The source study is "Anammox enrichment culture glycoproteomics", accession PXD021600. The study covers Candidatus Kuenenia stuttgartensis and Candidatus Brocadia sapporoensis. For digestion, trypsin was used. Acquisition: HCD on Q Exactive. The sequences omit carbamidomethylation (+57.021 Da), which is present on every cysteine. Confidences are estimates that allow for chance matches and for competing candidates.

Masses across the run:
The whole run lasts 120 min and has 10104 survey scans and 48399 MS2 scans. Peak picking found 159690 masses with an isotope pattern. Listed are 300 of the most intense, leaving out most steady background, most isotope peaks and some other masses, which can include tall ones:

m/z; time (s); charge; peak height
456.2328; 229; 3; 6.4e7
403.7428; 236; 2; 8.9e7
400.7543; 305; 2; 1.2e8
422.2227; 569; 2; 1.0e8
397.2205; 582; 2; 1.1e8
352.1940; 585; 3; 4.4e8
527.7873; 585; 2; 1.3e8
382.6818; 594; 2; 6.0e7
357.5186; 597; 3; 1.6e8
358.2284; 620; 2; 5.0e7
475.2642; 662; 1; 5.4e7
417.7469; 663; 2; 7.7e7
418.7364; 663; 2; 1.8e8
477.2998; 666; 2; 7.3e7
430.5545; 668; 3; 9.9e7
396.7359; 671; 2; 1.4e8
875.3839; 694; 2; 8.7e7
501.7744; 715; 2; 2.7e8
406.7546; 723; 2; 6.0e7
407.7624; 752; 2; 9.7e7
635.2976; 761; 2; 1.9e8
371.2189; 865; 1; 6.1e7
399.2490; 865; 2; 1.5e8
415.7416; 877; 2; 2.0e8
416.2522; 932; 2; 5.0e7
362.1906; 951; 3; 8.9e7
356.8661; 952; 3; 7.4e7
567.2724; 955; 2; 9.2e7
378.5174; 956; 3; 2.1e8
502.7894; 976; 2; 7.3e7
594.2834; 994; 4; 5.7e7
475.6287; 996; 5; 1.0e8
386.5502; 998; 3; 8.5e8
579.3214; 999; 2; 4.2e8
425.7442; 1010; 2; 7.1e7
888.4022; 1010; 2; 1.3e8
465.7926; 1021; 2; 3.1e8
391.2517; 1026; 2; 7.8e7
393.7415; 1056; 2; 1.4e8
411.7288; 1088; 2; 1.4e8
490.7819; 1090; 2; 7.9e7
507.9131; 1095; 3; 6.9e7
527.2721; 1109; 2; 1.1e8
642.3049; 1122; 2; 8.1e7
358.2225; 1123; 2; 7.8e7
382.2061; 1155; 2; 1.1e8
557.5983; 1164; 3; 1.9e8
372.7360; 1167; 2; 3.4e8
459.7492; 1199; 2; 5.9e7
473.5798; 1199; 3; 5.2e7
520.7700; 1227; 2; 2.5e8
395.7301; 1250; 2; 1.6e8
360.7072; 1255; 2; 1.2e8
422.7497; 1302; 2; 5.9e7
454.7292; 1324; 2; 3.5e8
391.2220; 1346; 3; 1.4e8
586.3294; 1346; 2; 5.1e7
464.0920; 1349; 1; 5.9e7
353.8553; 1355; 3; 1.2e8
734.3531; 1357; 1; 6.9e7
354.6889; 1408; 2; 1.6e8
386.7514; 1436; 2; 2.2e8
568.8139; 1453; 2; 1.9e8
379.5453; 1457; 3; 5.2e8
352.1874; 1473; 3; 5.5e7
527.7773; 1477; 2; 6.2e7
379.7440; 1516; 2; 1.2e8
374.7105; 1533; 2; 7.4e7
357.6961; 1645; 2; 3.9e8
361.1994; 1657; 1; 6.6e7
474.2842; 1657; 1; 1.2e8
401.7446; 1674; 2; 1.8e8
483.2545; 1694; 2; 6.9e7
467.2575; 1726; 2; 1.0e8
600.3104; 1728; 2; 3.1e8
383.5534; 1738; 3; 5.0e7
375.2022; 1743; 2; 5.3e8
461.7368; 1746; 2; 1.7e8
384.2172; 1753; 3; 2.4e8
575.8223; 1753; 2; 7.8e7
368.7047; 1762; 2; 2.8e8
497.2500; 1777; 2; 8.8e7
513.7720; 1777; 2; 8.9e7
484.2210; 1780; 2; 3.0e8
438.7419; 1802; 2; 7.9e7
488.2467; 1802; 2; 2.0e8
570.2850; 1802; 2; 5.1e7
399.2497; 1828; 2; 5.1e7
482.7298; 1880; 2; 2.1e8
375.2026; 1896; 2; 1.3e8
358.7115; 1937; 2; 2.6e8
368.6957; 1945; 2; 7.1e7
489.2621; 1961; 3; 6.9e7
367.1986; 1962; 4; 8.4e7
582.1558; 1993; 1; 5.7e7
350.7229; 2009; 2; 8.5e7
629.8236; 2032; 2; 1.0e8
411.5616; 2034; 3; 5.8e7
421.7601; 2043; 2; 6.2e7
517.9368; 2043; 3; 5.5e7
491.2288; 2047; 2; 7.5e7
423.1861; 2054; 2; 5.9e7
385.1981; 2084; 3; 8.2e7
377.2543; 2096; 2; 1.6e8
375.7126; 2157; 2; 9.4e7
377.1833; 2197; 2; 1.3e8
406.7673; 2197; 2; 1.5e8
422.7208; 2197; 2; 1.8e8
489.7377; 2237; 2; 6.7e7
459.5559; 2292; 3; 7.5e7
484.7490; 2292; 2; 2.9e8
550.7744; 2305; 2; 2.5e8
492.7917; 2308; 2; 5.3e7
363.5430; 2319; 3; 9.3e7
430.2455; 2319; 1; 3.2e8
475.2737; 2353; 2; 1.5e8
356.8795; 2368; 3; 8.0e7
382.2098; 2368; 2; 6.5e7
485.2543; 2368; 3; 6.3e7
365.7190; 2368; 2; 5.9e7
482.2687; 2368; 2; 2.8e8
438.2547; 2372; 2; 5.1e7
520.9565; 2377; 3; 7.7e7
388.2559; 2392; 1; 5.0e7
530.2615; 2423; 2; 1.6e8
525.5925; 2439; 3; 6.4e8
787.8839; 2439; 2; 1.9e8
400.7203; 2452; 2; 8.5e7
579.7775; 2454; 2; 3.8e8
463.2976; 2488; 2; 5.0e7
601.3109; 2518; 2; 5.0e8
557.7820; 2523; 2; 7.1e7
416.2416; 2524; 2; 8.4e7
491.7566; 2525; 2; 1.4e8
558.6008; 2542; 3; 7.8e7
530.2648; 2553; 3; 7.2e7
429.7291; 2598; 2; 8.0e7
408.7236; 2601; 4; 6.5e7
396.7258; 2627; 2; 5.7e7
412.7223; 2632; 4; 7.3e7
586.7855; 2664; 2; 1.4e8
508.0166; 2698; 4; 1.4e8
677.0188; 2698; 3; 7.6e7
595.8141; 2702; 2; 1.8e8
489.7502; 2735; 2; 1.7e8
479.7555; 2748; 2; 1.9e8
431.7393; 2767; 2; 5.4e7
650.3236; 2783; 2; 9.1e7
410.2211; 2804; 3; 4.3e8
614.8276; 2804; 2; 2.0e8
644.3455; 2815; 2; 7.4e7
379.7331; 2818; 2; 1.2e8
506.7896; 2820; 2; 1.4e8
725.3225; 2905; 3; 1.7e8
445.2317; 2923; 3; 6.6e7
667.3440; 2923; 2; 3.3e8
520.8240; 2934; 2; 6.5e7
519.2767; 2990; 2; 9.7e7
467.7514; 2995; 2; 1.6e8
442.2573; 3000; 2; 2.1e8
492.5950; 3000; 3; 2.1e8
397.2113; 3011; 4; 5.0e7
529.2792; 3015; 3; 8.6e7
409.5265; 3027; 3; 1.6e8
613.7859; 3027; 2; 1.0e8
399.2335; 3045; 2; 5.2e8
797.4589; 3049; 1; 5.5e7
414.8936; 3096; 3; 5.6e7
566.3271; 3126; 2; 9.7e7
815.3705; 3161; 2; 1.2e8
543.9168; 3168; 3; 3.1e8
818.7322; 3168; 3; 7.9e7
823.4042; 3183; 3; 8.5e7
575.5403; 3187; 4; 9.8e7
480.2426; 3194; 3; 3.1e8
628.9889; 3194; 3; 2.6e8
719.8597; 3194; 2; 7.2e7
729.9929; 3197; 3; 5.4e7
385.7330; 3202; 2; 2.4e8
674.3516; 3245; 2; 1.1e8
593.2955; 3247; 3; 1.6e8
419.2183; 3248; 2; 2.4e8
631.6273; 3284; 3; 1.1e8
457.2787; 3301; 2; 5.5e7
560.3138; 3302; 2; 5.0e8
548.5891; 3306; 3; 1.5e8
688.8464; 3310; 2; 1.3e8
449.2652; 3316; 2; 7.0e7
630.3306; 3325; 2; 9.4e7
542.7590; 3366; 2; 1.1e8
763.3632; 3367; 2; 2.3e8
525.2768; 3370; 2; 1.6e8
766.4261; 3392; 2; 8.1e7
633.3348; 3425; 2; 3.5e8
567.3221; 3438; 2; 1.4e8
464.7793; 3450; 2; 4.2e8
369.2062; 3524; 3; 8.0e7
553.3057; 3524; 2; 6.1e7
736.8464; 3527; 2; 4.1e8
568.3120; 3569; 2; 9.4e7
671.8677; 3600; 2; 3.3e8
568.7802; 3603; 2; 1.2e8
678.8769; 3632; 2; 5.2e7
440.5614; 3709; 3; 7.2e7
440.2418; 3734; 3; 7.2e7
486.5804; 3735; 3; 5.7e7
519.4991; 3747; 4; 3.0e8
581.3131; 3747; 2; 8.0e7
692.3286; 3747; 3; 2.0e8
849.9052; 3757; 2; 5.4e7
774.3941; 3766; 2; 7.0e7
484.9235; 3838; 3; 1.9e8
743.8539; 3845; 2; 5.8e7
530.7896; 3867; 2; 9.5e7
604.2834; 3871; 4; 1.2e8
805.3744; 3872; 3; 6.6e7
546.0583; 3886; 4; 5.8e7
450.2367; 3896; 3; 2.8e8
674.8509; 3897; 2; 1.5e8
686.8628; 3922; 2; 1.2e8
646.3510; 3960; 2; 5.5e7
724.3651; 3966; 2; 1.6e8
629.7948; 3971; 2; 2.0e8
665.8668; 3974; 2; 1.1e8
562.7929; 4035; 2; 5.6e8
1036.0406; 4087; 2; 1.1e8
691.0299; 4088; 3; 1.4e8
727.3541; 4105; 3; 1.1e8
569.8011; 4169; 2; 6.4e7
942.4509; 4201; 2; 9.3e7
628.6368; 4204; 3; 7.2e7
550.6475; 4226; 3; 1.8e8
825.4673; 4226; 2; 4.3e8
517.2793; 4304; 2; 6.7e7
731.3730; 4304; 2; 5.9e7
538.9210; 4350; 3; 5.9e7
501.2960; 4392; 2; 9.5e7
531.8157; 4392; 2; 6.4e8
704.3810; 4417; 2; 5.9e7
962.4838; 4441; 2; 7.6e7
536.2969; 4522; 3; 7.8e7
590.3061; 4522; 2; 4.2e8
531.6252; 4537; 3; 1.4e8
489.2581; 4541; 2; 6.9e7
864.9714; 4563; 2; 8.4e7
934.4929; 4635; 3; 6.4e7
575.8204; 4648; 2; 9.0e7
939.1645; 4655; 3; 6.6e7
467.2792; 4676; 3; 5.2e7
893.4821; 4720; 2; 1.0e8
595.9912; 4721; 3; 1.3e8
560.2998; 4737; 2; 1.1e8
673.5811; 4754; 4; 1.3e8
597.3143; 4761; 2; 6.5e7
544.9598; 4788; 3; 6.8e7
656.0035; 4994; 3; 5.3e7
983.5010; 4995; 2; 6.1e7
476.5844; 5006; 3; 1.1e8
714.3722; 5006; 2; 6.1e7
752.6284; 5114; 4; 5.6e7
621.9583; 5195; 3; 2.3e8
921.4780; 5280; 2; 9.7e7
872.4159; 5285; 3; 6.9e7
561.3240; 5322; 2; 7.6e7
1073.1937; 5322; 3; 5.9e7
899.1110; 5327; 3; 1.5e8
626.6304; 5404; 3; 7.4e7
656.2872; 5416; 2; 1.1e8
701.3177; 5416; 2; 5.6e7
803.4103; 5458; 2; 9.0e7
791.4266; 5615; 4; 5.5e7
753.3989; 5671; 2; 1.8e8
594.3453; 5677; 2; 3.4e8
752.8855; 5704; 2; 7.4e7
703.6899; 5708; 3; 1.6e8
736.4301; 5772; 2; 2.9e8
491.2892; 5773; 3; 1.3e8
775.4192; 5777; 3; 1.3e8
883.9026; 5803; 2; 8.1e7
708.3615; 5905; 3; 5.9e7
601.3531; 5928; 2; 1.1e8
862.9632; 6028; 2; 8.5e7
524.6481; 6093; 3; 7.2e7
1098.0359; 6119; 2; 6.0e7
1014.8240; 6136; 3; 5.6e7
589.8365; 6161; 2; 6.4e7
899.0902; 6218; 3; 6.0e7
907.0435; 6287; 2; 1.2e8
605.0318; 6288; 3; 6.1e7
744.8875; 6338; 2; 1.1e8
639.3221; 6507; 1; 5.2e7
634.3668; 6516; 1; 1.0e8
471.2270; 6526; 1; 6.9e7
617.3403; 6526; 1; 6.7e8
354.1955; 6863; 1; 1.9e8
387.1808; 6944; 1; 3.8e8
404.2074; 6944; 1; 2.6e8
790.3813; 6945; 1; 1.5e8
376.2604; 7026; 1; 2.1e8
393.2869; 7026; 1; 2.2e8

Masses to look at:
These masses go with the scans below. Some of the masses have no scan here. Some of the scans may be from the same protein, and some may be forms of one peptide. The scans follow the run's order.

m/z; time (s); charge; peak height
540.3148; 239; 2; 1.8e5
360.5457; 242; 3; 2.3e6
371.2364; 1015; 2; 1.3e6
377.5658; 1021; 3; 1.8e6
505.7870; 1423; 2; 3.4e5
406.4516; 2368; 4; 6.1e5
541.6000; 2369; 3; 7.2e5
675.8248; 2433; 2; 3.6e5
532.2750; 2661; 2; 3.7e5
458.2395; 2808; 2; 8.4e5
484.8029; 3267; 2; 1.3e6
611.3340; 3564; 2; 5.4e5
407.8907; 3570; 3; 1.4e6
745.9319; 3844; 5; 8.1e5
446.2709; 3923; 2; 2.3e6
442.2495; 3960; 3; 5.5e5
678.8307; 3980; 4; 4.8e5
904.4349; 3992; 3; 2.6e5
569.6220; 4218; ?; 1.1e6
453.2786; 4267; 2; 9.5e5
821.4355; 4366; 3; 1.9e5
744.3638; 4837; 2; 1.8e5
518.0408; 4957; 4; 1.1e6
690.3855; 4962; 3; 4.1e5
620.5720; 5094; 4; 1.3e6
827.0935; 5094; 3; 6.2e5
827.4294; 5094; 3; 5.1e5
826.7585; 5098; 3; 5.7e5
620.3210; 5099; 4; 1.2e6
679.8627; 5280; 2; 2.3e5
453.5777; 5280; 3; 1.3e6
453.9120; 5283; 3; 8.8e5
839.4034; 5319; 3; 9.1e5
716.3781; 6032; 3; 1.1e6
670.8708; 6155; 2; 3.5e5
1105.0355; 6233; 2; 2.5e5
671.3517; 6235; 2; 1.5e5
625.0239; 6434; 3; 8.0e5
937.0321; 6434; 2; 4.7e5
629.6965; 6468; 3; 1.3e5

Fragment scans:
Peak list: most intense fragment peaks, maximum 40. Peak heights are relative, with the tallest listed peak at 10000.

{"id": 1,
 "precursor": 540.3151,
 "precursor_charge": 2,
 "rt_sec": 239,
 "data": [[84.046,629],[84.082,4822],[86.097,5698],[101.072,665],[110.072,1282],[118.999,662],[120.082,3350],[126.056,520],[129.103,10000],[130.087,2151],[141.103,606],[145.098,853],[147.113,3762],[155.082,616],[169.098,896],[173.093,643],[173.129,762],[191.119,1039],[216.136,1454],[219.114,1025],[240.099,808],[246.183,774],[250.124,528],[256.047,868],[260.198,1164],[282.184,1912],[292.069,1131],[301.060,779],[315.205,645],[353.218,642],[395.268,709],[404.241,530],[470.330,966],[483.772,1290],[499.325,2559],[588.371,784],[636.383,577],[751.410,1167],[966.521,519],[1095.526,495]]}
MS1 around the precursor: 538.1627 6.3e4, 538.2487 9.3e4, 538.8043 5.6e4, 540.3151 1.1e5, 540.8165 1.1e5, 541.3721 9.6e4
Ions assigned: y1 +K (147.113), y2 +V (246.183), y5 +PGV (499.325), y6 +H (636.383), y7 +D (751.410), y9^2 +SK (483.772), y1-H2O (129.103), y1-NH3 (130.087), a2 (173.129), int(PGVV) (353.218), imm. K-NH3 (84.082), imm. L/I (86.097), imm. H (110.072)
Ranking: {"ISKDHPGVVK": "almost certain, 99%"}

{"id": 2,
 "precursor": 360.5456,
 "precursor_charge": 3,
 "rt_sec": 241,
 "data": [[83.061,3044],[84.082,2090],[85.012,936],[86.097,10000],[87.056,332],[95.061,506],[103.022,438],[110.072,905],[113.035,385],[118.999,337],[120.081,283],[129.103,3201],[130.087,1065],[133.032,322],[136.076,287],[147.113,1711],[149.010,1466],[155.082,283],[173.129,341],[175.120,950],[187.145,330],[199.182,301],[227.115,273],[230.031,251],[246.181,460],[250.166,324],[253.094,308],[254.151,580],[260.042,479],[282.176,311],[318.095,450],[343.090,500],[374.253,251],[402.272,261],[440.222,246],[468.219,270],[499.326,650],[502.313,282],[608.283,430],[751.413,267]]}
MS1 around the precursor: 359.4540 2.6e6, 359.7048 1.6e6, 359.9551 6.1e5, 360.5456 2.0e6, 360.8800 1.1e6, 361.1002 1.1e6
Same neutral mass as scan 1, at another charge and at about the same time. Shared peaks include scan 1's y1, y2, y5 and y7.
Ions assigned: y1 +K (147.113), y2 +V (246.181), y3^2 +V (173.129), y4 +G (402.272), y5 +P (499.326), y5^2 (250.166), y7 +DH (751.413), y1-H2O (129.103), y1-NH3 (130.087), int(PG) (155.082), int(DH) (253.094), int(PGV) (254.151), int(SKDH) (468.219), imm. K-NH3 (84.082), imm. L/I (86.097), imm. H (110.072)
Ranking: {"ISKDHPGVVK": "almost certain, 99%"}

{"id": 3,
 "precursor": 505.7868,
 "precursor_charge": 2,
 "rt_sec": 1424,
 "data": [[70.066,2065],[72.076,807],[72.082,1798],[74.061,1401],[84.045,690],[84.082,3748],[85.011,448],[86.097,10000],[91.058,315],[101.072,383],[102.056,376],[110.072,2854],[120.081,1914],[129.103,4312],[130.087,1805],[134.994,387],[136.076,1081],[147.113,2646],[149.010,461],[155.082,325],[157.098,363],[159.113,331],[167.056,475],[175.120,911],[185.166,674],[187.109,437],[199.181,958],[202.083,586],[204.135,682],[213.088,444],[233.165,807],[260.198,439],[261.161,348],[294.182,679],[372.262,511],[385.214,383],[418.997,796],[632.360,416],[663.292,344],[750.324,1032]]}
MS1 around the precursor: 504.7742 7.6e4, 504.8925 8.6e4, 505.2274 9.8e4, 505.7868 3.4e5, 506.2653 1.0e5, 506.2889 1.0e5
Ions assigned: y1 +K (147.113), y2 +L (260.198), y6 (632.360), y7^2 +H (385.214), y1-H2O (129.103), y1-NH3 (130.087), a2 (101.072), imm. K-NH3 (84.082), imm. L/I (86.097), imm. H (110.072)
Ranking: {"AGIHSDGLLK": "highly likely, 90%"}

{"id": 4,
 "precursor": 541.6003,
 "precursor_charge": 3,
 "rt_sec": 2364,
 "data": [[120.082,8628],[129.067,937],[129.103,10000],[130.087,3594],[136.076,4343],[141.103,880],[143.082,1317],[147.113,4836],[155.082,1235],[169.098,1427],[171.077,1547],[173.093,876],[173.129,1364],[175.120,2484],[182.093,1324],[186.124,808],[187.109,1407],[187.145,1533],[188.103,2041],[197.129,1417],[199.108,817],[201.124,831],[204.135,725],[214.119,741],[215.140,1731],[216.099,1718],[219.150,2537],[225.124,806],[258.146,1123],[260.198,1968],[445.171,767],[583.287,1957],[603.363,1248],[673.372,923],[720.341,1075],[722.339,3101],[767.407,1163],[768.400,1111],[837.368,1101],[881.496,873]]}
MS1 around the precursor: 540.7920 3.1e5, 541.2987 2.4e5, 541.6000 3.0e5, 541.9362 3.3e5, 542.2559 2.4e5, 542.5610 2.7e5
Ions assigned: y1 +K (147.113), y2 +L (260.198), y5 +HFE (673.372), y9^2 (583.287), b2 +NT (216.099), y1-H2O (129.103), y1-NH3 (130.087), a2 (188.103), imm. F (120.082)
Ranking: {"NTLEPEEHHFELK": "highly likely, 90%"}

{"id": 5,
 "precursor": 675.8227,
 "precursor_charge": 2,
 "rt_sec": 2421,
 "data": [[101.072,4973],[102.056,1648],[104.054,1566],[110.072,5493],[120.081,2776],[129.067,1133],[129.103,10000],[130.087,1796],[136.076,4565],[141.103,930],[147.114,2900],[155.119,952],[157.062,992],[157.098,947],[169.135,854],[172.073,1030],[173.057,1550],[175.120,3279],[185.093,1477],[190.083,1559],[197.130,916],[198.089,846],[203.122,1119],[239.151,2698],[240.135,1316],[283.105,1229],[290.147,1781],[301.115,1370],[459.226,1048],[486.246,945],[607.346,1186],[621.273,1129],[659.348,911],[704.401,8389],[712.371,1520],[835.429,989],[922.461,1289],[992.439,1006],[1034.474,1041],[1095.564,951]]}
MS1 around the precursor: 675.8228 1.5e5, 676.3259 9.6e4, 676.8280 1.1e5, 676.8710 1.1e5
Ions assigned: y1 +K (147.114), y5 (607.346), y6 +P (704.401), b2 +DG (173.057), b3 +Q (301.115), y1-H2O (129.103), y1-NH3 (130.087), b3-H2O (283.105), int(PPYT) (459.226), imm. Q (101.072), imm. M (104.054), imm. Y (136.076)
Ranking: {"DGQQSMPPYTVK": "almost certain, 99%"}

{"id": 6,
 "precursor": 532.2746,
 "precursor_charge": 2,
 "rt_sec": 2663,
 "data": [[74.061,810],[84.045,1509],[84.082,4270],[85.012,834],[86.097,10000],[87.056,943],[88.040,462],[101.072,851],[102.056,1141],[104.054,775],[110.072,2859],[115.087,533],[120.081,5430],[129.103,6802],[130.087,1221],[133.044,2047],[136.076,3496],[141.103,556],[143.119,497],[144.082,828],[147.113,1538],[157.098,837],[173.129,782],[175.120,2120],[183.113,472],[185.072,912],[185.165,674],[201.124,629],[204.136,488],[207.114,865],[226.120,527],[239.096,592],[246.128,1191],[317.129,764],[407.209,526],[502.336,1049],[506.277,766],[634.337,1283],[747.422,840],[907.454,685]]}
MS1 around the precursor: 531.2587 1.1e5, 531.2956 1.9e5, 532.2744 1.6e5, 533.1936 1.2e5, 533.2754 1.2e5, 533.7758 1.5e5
Ions assigned: y1 +R (175.120), y3 +MT (407.209), y4 +V (506.277), y5 +Q (634.337), y6 +L (747.422), y7 +C (907.454), b2 +GV (157.098), b3 +C (317.129), a2 (129.103), imm. T (74.061), imm. Q-NH3 (84.045), imm. L/I (86.097), imm. Q (101.072), imm. M (104.054), imm. C(cam) (133.044)
Ranking: {"GVCLQVMTR": "almost certain, 99%"}

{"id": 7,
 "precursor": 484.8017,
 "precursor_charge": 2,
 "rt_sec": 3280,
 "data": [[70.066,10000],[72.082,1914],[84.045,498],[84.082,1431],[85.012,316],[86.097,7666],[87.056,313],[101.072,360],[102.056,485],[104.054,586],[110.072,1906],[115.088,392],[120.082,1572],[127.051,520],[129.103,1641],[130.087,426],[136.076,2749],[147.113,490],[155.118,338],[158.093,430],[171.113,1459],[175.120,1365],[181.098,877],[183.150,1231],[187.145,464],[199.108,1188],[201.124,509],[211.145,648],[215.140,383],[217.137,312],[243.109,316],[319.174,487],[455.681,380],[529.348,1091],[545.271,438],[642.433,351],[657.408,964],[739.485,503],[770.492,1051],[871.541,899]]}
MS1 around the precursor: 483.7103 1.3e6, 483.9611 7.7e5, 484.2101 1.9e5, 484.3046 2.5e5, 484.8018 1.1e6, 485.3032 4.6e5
Ions assigned: no assignments
Ranking: unidentified

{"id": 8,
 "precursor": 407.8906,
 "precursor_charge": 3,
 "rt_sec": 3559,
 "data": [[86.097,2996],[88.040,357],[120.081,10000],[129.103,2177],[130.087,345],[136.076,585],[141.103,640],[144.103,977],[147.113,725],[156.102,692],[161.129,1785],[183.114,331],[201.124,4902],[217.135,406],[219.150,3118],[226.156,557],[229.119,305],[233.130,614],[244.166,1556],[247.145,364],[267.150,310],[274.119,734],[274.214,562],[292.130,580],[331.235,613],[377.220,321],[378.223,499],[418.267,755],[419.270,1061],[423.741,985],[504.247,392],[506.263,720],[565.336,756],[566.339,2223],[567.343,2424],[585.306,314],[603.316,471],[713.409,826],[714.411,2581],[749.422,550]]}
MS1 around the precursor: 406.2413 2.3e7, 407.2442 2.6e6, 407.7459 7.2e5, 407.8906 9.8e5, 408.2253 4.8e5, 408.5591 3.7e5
Ions assigned: y1 +K (147.113), y2 +P (244.166), y6 (749.422), y7^2 +P (423.741), b2 +DI (229.119), y1-H2O (129.103), y1-NH3 (130.087), y2-H2O (226.156), a1 (88.040), a2 (201.124), int(PYDK) (504.247), int(YDKV) (506.263), int(PYDKV) (603.316), imm. L/I (86.097), imm. F (120.081), imm. Y (136.076)
Ranking: {"DIFPYDKVPK": "almost certain, 99%"}

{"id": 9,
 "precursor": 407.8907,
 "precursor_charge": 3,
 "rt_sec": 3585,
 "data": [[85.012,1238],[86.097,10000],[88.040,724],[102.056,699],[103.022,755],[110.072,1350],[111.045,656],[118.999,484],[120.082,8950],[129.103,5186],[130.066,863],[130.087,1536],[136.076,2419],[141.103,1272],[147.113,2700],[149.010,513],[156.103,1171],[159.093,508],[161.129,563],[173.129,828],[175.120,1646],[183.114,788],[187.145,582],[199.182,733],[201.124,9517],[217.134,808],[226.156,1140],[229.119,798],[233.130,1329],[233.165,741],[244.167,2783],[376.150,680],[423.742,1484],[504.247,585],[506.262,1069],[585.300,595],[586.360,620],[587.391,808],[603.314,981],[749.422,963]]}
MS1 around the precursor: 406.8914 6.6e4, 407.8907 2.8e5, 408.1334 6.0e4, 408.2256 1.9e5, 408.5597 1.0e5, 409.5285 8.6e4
Same precursor as scan 8 and at about the same time. Recurring here: that scan's b2, y1, y2, y6 and y7^2.
Ions assigned: y1 +K (147.113), y2 +P (244.167), y5 +DKV (586.360), y6 +Y (749.422), y7^2 +P (423.742), b2 +DI (229.119), y1-H2O (129.103), y1-NH3 (130.087), y2-H2O (226.156), a1 (88.040), a2 (201.124), int(PYD) (376.150), int(PYDK) (504.247), int(YDKV) (506.262), int(PYDKV) (603.314), imm. L/I (86.097), imm. F (120.082), imm. Y (136.076)
Ranking: {"DIFPYDKVPK": "almost certain, 99%"}

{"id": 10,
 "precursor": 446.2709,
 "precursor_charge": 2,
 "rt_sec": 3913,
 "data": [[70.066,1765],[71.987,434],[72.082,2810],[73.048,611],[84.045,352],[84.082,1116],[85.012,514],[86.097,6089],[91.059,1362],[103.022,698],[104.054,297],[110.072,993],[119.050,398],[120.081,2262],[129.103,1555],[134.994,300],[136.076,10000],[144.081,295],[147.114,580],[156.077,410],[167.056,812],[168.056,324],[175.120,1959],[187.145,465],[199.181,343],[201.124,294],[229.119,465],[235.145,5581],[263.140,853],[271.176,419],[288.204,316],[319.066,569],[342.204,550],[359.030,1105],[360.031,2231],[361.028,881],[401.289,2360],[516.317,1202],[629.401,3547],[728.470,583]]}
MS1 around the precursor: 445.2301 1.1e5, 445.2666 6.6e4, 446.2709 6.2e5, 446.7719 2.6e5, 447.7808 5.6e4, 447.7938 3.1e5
Ions assigned: y1 +R (175.120), y2 +I (288.204), y3 +L (401.289), y4 +D (516.317), y5 +I (629.401), y6 +V (728.470), b2 +YV (263.140), y2-NH3 (271.176), a2 (235.145), int(ID-CO) (201.124), int(ID) (229.119), int(IDL) (342.204), imm. V (72.082), imm. L/I (86.097), imm. Y (136.076)
Ranking: {"YVIDLIR": "almost certain, 99%"}

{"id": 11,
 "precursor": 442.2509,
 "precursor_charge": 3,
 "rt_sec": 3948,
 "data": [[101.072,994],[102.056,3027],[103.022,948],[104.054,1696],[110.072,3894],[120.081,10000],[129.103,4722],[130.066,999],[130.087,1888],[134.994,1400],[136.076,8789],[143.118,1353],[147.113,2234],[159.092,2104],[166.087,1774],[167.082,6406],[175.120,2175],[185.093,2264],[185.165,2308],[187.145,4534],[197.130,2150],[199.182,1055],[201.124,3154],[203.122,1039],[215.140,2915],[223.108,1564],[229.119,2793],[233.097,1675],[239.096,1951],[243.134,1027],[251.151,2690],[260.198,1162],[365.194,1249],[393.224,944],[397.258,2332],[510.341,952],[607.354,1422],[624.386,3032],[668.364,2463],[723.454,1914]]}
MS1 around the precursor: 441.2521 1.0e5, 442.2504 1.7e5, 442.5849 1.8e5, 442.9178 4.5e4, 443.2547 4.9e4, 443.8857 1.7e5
Ions assigned: y1 +K (147.113), y2 +L (260.198), y3 +H (397.258), y4 +I (510.341), y5 +N (624.386), y6 +V (723.454), y1-H2O (129.103), y1-NH3 (130.087), y5-NH3 (607.354), a1 (102.056), a2 (233.097), int(NIH) (365.194), imm. M (104.054), imm. H (110.072)
Ranking: {"EMVELVNIHLK": "almost certain, 98%"}

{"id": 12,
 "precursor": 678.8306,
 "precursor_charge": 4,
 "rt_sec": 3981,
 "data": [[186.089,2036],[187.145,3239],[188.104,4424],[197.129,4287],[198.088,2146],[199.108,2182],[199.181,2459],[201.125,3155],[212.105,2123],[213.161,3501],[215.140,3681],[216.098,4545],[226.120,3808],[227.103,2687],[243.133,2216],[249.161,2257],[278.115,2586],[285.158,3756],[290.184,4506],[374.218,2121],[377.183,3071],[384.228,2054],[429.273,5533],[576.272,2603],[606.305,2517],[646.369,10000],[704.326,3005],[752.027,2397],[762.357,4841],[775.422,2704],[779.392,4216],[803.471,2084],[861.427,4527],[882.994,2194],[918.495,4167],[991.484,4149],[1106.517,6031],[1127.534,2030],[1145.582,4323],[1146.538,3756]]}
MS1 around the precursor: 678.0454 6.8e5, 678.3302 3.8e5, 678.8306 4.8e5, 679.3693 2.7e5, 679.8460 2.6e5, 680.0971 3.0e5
Ions assigned: y5 (646.369), y8 +SEE (991.484), y9 +D (1106.517), b2 +NT (216.098), b2-H2O (198.088), a2 (188.104)
Ranking: {"NTLEPEEHHFELKDSEEPNLFR as its M+2 isotope": "about even, 60%"}

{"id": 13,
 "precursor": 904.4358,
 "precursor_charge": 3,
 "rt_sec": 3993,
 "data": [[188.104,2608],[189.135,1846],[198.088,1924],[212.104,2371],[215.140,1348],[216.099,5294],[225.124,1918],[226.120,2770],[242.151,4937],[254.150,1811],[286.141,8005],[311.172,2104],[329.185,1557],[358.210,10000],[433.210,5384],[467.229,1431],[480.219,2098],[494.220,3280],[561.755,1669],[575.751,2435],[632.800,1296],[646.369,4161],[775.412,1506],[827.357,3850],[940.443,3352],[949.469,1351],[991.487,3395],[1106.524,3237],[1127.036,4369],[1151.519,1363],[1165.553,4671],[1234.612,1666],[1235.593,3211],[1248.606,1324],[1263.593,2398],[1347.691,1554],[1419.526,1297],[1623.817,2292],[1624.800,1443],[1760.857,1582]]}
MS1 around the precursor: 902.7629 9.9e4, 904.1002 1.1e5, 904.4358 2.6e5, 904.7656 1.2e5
Ions assigned: y5 (646.369), y6 +E (775.412), y8 +SE (991.487), y9 +D (1106.524), y10 +K (1234.612), y11 +L (1347.691), y13 +FE (1623.817), y14 +H (1760.857), y15^2 +H (949.469), y18^2 +PEE (1127.036), b2 +NT (216.099), b3 +L (329.185), b2-H2O (198.088), b3-H2O (311.172), a2 (188.104)
Ranking: {"NTLEPEEHHFELKDSEEPNLFR as its M+1 isotope": "almost certain, 99%"}

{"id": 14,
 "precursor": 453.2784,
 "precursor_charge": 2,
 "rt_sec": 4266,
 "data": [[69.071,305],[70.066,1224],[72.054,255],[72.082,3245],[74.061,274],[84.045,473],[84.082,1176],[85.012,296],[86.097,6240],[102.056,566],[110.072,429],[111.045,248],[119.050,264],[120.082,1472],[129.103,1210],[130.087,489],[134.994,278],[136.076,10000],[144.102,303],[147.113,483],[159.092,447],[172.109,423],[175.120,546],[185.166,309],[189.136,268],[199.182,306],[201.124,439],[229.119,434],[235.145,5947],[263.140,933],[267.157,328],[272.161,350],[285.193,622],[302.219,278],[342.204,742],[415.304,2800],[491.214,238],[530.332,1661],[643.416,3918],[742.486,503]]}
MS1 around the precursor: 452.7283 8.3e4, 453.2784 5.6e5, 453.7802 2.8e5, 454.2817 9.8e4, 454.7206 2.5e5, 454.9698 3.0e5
Against scan 10, the neutral mass is about 14.01 Da heavier. Shared peaks include scan 10's b2. Shifted by that mass: that scan's y1 to 189.136, y2 to 302.219, y3 to 415.304, y4 to 530.332, y5 to 643.416.
Ions assigned: y1 +R[+14.0157] (189.136), y2 +I (302.219), y3 +L (415.304), y4 +D (530.332), y5 +I (643.416), y6 +V (742.486), b2 +YV (263.140), y1-NH3 (172.109), y2-NH3 (285.193), a2 (235.145), int(ID-CO) (201.124), int(ID) (229.119), int(IDL) (342.204), imm. V (72.082), imm. L/I (86.097), imm. Y (136.076)
Ranking: {"YVIDLIR[+14.0157]": "highly likely, 90%"}

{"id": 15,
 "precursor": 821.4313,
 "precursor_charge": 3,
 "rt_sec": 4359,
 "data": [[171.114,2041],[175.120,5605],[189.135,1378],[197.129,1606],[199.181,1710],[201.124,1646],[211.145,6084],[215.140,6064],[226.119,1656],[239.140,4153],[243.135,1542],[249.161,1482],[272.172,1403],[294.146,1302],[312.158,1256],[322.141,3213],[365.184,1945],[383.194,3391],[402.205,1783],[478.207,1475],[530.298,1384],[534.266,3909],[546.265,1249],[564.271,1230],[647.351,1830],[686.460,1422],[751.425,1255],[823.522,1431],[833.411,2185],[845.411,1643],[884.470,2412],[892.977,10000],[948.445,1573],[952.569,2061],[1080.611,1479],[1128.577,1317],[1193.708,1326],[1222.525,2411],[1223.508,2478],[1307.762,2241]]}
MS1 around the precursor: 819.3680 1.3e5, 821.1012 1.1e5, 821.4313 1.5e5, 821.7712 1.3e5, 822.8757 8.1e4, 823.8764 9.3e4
Ions assigned: y1 +R (175.120), y6 (686.460), y7 +H (823.522), y8 +E (952.569), y9 +Q (1080.611), y10 +L (1193.708), y11 +N (1307.762), y13^2 +GH (751.425), y16^2 +PGE (892.977), b2 +EI (243.135), b5 +SAY (564.271), y16-NH3^2 (884.470), b3-H2O (312.158), b4-H2O (383.194), b5-H2O (546.265), a2 (215.140), int(IS) (201.124), int(IP) (211.145), int(SAY) (322.141), int(PGEGH) (478.207)
Ranking: {"EISAYIPGEGHNLQEHSIVLVR as its M+1 isotope": "more likely than not, 70%"}

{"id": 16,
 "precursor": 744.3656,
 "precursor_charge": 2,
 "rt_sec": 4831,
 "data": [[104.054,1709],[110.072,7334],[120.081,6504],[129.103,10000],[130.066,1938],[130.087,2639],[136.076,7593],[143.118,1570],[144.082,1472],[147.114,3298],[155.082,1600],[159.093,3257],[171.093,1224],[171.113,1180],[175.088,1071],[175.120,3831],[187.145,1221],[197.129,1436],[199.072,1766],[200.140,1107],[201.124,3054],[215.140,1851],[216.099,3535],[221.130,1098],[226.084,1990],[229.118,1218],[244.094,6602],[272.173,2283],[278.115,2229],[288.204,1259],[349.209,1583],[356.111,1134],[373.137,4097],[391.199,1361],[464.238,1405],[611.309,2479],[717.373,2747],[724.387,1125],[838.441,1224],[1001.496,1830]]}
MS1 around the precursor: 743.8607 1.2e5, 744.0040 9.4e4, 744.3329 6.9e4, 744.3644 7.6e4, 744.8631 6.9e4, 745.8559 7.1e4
Ions assigned: y1 +K (147.114), y3 +TT (349.209), y4 +D (464.238), y5 +F (611.309), y6 +I (724.387), y7 +N (838.441), y8 +Y (1001.496), b2 +NE (244.094), b3 +E (373.137), y1-H2O (129.103), y1-NH3 (130.087), b2-H2O (226.084), b3-NH3 (356.111), a2 (216.099), int(YN) (278.115), int(IYN) (391.199), imm. F (120.081), imm. Y (136.076)
Ranking: {"NEEIYNIFDTTK as its M+1 isotope": "almost certain, 99%"}

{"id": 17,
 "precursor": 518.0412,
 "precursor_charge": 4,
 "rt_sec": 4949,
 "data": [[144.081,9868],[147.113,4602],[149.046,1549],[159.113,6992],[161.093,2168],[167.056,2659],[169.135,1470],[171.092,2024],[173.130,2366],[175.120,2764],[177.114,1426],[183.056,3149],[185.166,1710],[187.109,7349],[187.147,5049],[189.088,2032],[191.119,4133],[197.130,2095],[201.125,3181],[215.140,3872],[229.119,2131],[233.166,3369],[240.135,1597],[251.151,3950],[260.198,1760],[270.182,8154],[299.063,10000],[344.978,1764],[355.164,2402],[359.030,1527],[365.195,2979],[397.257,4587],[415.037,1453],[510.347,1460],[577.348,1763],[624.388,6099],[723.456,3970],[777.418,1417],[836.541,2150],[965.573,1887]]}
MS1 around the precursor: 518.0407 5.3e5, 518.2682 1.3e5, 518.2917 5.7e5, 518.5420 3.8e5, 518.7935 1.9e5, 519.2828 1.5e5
Against scan 11, the neutral mass is about 744.40 Da heavier. The peaks in common include that scan's y1, y2, y3, y4, y5 and y6.
Ions assigned: y1 +K (147.113), y2 +L (260.198), y3 +H (397.257), y4 +I (510.347), y5 +N (624.388), y6 +V (723.456), y7 +L (836.541), y8 +E (965.573), b2 +IT (215.140), b2-H2O (197.130), a2 (187.147), int(NIH) (365.195)
Ranking: {"ITSVSEKEMVELVNIHLK": "almost certain, 99%"}

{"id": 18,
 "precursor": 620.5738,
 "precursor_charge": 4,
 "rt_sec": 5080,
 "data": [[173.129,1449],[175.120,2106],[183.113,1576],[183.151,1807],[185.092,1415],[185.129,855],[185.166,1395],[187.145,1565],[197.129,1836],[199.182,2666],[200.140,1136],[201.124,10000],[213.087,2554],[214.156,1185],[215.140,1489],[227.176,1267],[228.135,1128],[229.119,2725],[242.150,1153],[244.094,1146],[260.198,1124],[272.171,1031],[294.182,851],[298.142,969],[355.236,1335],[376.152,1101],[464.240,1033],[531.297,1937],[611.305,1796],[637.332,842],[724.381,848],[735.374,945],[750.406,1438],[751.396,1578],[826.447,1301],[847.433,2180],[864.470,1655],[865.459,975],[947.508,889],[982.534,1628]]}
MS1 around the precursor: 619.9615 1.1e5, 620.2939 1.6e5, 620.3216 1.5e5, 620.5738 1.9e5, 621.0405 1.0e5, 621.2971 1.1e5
Ions assigned: y4 (464.240), y5 +F (611.305), y6 +I (724.381), b3 +AGI (242.150), b9 (864.470), a3 (214.156)
Ranking: {"AGIHSDGLLKNEEIYNIFDTTK as its M+1 isotope": "about even, 60%"}

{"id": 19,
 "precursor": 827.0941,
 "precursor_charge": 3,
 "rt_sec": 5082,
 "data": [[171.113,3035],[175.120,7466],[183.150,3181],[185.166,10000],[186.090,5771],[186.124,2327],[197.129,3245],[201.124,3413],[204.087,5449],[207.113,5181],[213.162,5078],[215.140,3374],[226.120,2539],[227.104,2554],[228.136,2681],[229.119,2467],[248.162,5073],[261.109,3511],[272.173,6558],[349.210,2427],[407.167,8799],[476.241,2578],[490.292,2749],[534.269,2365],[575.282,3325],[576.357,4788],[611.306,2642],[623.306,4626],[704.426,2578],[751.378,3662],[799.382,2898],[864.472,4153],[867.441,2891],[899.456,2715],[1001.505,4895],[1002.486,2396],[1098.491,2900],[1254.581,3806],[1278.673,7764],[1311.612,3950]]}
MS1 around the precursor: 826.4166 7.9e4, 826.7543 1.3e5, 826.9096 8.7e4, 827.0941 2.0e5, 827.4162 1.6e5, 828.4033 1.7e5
Ions assigned: y2 +TK (248.162), y3 +T (349.210), y5 +FD (611.306), y8 +YNI (1001.505), b8 (751.378), b9 +L (864.472)
Ranking: {"AGIHSDGLLKNEEIYNIFDTTK as its M+1 isotope": "highly likely, 90%"}

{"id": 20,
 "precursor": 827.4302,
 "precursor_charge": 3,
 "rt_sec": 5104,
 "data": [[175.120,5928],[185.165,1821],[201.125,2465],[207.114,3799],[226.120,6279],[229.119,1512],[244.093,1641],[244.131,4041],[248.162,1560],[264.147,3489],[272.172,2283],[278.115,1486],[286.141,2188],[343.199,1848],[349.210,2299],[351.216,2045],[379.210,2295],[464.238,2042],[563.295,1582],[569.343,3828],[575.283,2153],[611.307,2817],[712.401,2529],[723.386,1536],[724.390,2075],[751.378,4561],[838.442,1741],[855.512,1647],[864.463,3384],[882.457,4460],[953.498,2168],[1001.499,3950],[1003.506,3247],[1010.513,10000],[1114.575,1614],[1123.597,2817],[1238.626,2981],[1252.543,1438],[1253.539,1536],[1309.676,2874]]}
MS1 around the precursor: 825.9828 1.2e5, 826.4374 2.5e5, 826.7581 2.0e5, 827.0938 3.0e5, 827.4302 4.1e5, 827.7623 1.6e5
Ions assigned: y2 +TK (248.162), y3 +T (349.210), y4 +D (464.238), y5 +F (611.307), y6 +I (724.390), y7 +N (838.442), y8 +Y (1001.499), y9 +I (1114.575), b4 (379.210), b8 (751.378), b9 +L (864.463), a4 (351.216), a8 (723.386), int(DGL) (286.141)
Ranking: {"AGIHSDGLLKNEEIYNIFDTTK as its M+2 isotope": "almost certain, 98%"}

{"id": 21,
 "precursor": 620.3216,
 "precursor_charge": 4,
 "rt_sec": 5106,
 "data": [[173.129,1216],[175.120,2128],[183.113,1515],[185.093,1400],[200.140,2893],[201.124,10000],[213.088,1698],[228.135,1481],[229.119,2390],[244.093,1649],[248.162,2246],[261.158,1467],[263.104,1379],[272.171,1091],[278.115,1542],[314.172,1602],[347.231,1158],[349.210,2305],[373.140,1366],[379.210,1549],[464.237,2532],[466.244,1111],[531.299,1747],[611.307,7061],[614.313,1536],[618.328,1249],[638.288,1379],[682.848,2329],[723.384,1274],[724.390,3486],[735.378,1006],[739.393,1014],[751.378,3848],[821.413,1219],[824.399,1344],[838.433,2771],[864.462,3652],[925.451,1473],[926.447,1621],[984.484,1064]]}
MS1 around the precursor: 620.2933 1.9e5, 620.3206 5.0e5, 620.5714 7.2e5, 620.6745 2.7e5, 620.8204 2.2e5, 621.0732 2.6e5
Ions assigned: y2 +TK (248.162), y3 +T (349.210), y4 +D (464.237), y5 +F (611.307), y6 +I (724.390), y7 +N (838.433), b4 (379.210), b5 +S (466.244), b7 +DG (638.288), b8 +L (751.378), b9 +L (864.462), b12^2 +KNE (618.328), b13^2 +E (682.848), b14^2 +I (739.393), y7-NH3 (821.413), a8 (723.384), int(NI-CO) (200.140), int(NI) (228.135), int(NE) (244.093), int(FD) (263.104), int(YN) (278.115), int(NEE) (373.140)
Ranking: {"AGIHSDGLLKNEEIYNIFDTTK": "almost certain, 99%"}

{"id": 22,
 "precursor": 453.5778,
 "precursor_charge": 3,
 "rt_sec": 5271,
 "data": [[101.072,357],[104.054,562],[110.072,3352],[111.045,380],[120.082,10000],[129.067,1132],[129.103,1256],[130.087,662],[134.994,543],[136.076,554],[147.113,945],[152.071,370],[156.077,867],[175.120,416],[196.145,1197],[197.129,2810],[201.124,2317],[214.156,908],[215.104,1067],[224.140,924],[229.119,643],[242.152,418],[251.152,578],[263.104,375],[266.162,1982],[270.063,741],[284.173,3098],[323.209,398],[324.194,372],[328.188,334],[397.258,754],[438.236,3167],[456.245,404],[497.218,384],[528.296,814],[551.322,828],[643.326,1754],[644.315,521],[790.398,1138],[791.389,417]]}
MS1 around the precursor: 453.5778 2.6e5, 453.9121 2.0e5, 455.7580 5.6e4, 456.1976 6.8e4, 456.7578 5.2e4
Ions assigned: y1 +K (147.113), y2 +H (284.173), y3 +I (397.258), y4 +M (528.296), y5 +D (643.326), y6 +F (790.398), b2 +QI (242.152), b4 +VD (456.245), y1-H2O (129.103), y1-NH3 (130.087), y2-H2O (266.162), b2-H2O (224.140), b3-H2O (323.209), b3-NH3 (324.194), b4-H2O (438.236), b5-H2O (551.322), a1 (101.072), a2 (214.156), int(DL-CO) (201.124), int(VD) (215.104), int(DL) (229.119), int(IH) (251.152), int(FD) (263.104), int(IVD) (328.188), int(DMIH) (497.218), imm. M (104.054), imm. H (110.072), imm. F (120.082)
Ranking: {"QIVDLFDMIHK": "almost certain, 99%"}

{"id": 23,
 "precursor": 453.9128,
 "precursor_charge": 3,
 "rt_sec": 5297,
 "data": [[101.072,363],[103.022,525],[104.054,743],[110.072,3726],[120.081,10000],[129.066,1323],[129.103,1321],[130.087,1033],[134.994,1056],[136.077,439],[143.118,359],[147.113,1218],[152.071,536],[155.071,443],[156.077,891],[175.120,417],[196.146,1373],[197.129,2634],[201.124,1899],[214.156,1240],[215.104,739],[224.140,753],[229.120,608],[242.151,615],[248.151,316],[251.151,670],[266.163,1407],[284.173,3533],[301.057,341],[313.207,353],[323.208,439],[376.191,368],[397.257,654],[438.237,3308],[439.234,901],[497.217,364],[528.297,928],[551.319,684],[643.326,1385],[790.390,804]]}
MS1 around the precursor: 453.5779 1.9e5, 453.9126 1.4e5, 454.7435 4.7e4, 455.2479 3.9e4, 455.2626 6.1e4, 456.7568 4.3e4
Ions assigned: y1 +K (147.113), y2 +H (284.173), y3 +I (397.257), y4 +M (528.297), y5 +D (643.326), y6 +F (790.390), b2 +QI (242.151), y1-H2O (129.103), y1-NH3 (130.087), y2-H2O (266.163), b2-H2O (224.140), b3-H2O (323.208), b4-H2O (438.237), b5-H2O (551.319), a1 (101.072), a2 (214.156), int(DL-CO) (201.124), int(VD) (215.104), int(DL) (229.120), int(IH) (251.151), int(DLF) (376.191), int(DMIH) (497.217), imm. M (104.054), imm. H (110.072), imm. F (120.081)
Ranking: {"QIVDLFDMIHK as its M+1 isotope": "almost certain, 99%"}

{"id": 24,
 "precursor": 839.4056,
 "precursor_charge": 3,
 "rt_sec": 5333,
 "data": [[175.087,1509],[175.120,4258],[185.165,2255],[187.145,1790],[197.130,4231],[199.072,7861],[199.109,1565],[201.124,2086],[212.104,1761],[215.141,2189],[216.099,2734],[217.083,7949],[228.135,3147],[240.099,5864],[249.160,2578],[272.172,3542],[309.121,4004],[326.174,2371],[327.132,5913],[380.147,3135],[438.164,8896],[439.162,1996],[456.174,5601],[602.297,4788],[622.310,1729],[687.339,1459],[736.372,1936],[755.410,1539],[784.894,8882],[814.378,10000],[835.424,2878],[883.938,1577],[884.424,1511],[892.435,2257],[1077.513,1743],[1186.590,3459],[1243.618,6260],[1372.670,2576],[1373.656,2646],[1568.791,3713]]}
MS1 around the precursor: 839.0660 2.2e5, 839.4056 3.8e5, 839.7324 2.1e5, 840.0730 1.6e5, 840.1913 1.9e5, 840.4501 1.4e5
Ions assigned: no assignments
Ranking: no reliable match

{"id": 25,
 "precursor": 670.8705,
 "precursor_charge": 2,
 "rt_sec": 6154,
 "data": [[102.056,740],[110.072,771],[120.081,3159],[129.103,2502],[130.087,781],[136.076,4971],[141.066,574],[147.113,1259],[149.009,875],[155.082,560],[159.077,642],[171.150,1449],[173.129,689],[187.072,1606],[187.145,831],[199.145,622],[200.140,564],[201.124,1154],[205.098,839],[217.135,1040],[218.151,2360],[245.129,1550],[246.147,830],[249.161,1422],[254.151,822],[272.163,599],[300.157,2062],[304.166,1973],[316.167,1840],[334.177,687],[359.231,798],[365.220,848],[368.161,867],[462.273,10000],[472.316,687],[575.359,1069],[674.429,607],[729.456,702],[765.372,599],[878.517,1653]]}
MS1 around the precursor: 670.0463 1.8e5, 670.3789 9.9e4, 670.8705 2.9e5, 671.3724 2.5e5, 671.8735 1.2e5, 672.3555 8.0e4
Ions assigned: y1 +K (147.113), y2 +A (218.151), y3 +F (365.220), y4 +P (462.273), y5 +I (575.359), y6 +V (674.429), y8 +GF (878.517), b2 +AD (187.072), b3 +L (300.157), y1-H2O (129.103), y1-NH3 (130.087), y2-H2O (200.140), y2-NH3 (201.124), a2 (159.077), a3 (272.163), int(GF) (205.098), int(PF-CO) (217.135), int(PF) (245.129), int(GFV) (304.166), int(PFA) (316.167), int(LYG) (334.177), int(YGF) (368.161), imm. F (120.081), imm. Y (136.076)
Ranking: {"ADLYGFVIPFAK": "almost certain, 99%"}

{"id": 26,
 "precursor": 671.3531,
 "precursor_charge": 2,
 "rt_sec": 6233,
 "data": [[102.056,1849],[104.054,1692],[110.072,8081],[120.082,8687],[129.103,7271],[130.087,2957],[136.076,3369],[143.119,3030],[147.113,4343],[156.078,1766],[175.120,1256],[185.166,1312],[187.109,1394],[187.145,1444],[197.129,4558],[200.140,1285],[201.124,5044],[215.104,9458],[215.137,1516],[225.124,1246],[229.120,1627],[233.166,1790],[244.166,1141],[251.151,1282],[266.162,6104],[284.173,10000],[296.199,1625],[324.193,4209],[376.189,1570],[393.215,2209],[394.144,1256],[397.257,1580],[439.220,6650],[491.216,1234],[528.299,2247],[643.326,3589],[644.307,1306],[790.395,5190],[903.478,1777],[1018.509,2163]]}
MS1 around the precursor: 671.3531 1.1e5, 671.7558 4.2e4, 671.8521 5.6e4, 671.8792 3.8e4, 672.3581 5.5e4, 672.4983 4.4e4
Compared with scan 22, the neutral mass is about 17.02 Da lighter. Shared peaks include scan 22's y1, y2, y3, y4, y5 and y6. Shifted by that mass: that scan's b4 to 439.220.
Ions assigned: y1 +K (147.113), y2 +H (284.173), y3 +I (397.257), y4 +M (528.299), y5 +D (643.326), y6 +F (790.395), y7 +L (903.478), y8 +D (1018.509), b2 +[-17.0265]-QI (225.124), b3 +V (324.193), b4 +D (439.220), y1-H2O (129.103), y1-NH3 (130.087), y2-H2O (266.162), a2 (197.129), a3 (296.199), int(VD-CO) (187.109), int(DL-CO) (201.124), int(VD) (215.104), int(DL) (229.120), int(IH) (251.151), int(DLF) (376.189), int(FDM) (394.144), int(DLFD) (491.216), imm. M (104.054), imm. H (110.072), imm. F (120.082)
Ranking: {"[-17.0265]-QIVDLFDMIHK": "almost certain, 99%"}

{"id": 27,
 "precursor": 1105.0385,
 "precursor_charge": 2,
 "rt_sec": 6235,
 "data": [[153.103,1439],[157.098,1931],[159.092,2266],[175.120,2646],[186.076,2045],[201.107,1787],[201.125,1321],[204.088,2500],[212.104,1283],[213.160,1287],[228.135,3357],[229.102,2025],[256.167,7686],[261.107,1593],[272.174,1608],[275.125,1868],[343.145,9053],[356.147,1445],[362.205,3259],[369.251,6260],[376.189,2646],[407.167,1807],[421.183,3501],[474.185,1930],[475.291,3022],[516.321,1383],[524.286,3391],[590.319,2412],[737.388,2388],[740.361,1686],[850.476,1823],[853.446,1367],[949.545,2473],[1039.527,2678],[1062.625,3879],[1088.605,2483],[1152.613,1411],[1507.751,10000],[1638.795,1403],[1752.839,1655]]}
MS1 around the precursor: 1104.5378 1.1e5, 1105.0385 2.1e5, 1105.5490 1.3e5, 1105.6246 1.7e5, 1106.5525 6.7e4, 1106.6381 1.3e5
Ions assigned: y1 +R (175.120), y4 +TTF (524.286), y6 +TD (740.361), y7 +I (853.446), y8 +W (1039.527), y9 +I (1152.613), y12 +PEE (1507.751), y13 +M (1638.795), y14 +N (1752.839), b2 +LN (228.135), int(NPM) (343.145), int(PEE) (356.147), int(PMNM) (474.185), imm. W (159.092)
Ranking: {"LNPMNMPEEIWITDTTFR as its M+1 isotope": "almost certain, 99%"}

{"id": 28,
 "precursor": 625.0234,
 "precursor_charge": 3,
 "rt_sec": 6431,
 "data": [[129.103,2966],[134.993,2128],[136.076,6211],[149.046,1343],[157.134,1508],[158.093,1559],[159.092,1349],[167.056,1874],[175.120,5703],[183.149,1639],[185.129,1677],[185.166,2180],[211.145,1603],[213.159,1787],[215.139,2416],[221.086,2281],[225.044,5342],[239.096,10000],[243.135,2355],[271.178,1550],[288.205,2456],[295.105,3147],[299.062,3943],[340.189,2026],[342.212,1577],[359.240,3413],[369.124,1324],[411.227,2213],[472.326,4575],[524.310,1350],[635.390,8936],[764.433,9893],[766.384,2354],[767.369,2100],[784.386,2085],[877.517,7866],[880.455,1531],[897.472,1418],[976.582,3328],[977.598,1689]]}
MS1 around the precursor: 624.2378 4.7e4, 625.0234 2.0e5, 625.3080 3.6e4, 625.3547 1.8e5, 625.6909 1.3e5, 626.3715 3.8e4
Ions assigned: y1 +R (175.120), y2 +L (288.205), y3 +A (359.240), y4 +L (472.326), y5 +Y (635.390), y6 +E (764.433), y7 +I (877.517), y8 +V (976.582), b8 (784.386), b9 +L (897.472), y1-NH3 (158.093), y2-NH3 (271.178), y3-NH3 (342.212), int(AL-CO) (157.134), int(PI-CO) (183.149), int(AL) (185.129), int(LV-CO) (185.166), int(PI) (211.145), int(LV) (213.159), int(IE-CO) (215.139), int(IE) (243.135), int(PIE) (340.189), int(PIEA) (411.227), int(PIEAL) (524.310), imm. Y (136.076)
Ranking: {"TGNTPIEALVIEYLALR": "about even, 50%", "TGNTPLEALVIEYLALR": "about even, 50%"}
Leucine and isoleucine cannot be told apart here.

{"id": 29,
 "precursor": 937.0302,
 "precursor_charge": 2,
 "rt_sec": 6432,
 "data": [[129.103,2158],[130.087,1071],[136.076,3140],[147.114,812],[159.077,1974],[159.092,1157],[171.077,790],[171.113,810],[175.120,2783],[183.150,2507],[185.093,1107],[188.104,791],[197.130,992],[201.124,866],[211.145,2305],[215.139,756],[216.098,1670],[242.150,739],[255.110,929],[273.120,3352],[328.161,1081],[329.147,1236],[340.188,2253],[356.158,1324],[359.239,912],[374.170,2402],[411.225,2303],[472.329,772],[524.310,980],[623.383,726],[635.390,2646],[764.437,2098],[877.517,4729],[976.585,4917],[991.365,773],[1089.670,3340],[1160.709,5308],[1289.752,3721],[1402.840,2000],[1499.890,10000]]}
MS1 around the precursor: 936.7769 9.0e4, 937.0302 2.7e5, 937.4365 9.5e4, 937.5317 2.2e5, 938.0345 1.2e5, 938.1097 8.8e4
Ions assigned: y1 +R (175.120), y3 +AL (359.239), y4 +L (472.329), y5 +Y (635.390), y6 +E (764.437), y7 +I (877.517), y8 +V (976.585), y9 +L (1089.670), y10 +A (1160.709), y11 +E (1289.752), y12 +I (1402.840), y13 +P (1499.890), b2 +TG (159.077), b3 +N (273.120), b4 +T (374.170), b3-H2O (255.110), b4-H2O (356.158), int(PI-CO) (183.150), int(NT-CO) (188.104), int(PI) (211.145), int(NT) (216.098), int(PIE) (340.188), int(PIEA) (411.225), int(PIEAL) (524.310), int(PIEALV) (623.383), imm. Y (136.076)
Ranking: {"TGNTPIEALVIEYLALR": "about even, 50%", "TGNTPLEALVIEYLALR": "about even, 50%"}
Leucine and isoleucine cannot be told apart here.

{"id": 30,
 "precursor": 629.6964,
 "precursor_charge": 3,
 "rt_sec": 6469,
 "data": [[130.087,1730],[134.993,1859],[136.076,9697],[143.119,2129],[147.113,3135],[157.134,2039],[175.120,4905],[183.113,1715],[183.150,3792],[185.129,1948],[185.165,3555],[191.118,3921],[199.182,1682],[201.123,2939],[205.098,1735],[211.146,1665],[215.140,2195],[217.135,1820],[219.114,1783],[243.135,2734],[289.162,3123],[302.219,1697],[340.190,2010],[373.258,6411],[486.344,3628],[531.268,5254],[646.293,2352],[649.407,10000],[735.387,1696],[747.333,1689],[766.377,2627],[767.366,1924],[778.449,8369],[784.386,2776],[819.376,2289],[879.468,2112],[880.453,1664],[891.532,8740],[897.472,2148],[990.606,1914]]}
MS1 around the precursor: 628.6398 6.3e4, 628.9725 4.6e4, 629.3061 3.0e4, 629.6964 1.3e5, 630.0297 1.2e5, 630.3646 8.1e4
Ions assigned: y2 +LR[+14.0157] (302.219), y3 +A (373.258), y4 +L (486.344), y5 +Y (649.407), y6 +E (778.449), y7 +I (891.532), y8 +V (990.606), b8 (784.386), b9 +L (897.472), b8-H2O (766.377), b8-NH3 (767.366), b9-H2O (879.468), b9-NH3 (880.453), int(AL-CO) (157.134), int(PI-CO) (183.150), int(AL) (185.129), int(PI) (211.146), int(IE-CO) (215.140), int(IE) (243.135), int(PIE) (340.190), imm. Y (136.076)
Ranking: {"TGNTPIEALVIEYLALR[+14.0157]": "less likely, 30%", "TGNTPLEALVIEYLALR[+14.0157]": "less likely, 30%"}
Leucine and isoleucine cannot be told apart here.

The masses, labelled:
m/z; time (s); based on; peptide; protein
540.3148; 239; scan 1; ISKDHPGVVK; cimA
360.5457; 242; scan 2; ISKDHPGVVK; cimA
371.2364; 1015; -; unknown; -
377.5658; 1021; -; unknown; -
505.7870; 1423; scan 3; AGIHSDGLLK; cimA
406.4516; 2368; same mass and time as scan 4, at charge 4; NTLEPEEHHFELK; cimA
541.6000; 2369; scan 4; NTLEPEEHHFELK; cimA
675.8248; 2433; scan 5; DGQQSMPPYTVK; cimA
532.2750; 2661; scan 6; GVCLQVMTR; rpsL
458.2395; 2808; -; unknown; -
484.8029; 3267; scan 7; unknown; -
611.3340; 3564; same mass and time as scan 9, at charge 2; DIFPYDKVPK; cimA
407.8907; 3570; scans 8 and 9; DIFPYDKVPK; cimA
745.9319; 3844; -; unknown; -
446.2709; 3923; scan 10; YVIDLIR; rplV
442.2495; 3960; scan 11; EMVELVNIHLK; cimA
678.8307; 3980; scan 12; NTLEPEEHHFELKDSEEPNLFR as its M+2 isotope (uncertain); cimA, if the peptide is right
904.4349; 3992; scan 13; NTLEPEEHHFELKDSEEPNLFR as its M+1 isotope; cimA
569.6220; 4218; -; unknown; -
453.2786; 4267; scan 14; YVIDLIR[+14.0157]; rplV
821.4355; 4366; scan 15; EISAYIPGEGHNLQEHSIVLVR as its M+1 isotope (uncertain); rpsL, if the peptide is right
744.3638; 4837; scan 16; NEEIYNIFDTTK as its M+1 isotope; cimA
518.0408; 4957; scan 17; ITSVSEKEMVELVNIHLK; cimA
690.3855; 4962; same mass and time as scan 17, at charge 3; ITSVSEKEMVELVNIHLK; cimA
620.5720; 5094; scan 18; AGIHSDGLLKNEEIYNIFDTTK as its M+1 isotope (uncertain); cimA, if the peptide is right
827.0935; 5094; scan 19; AGIHSDGLLKNEEIYNIFDTTK as its M+1 isotope; cimA
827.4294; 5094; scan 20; AGIHSDGLLKNEEIYNIFDTTK as its M+2 isotope; cimA
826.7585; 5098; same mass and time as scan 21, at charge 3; AGIHSDGLLKNEEIYNIFDTTK; cimA
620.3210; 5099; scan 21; AGIHSDGLLKNEEIYNIFDTTK; cimA
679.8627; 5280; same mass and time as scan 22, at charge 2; QIVDLFDMIHK; cimA
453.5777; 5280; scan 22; QIVDLFDMIHK; cimA
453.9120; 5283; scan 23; QIVDLFDMIHK as its M+1 isotope; cimA
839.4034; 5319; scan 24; unknown; -
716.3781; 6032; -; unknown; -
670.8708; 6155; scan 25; ADLYGFVIPFAK; cimA
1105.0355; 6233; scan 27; LNPMNMPEEIWITDTTFR as its M+1 isotope; cimA
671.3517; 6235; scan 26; [-17.0265]-QIVDLFDMIHK; cimA
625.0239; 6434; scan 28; TGNTPIEALVIEYLALR (I or L uncertain); cimA
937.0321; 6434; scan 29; TGNTPIEALVIEYLALR (I or L uncertain); cimA
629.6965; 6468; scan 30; TGNTPIEALVIEYLALR[+14.0157] (only a guess); cimA, if the peptide is right

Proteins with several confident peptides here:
- Scans 1, 2, 3, 4, 5, 8, 9, 11, 13, 16, 17, 19, 20, 21, 22, 23, 25, 26, 27, 28 and 29: 14 peptides of Citrate (Re)-synthase (cimA, A0A2C9CFY0, Kuenenia stuttgartiensis). These scans cover residues 9-40, 47-87, 196-207, 298-314, 356-377, 412-421 and 435-452 of its 458 residues. Scans 12, 18 and 30 may belong here too.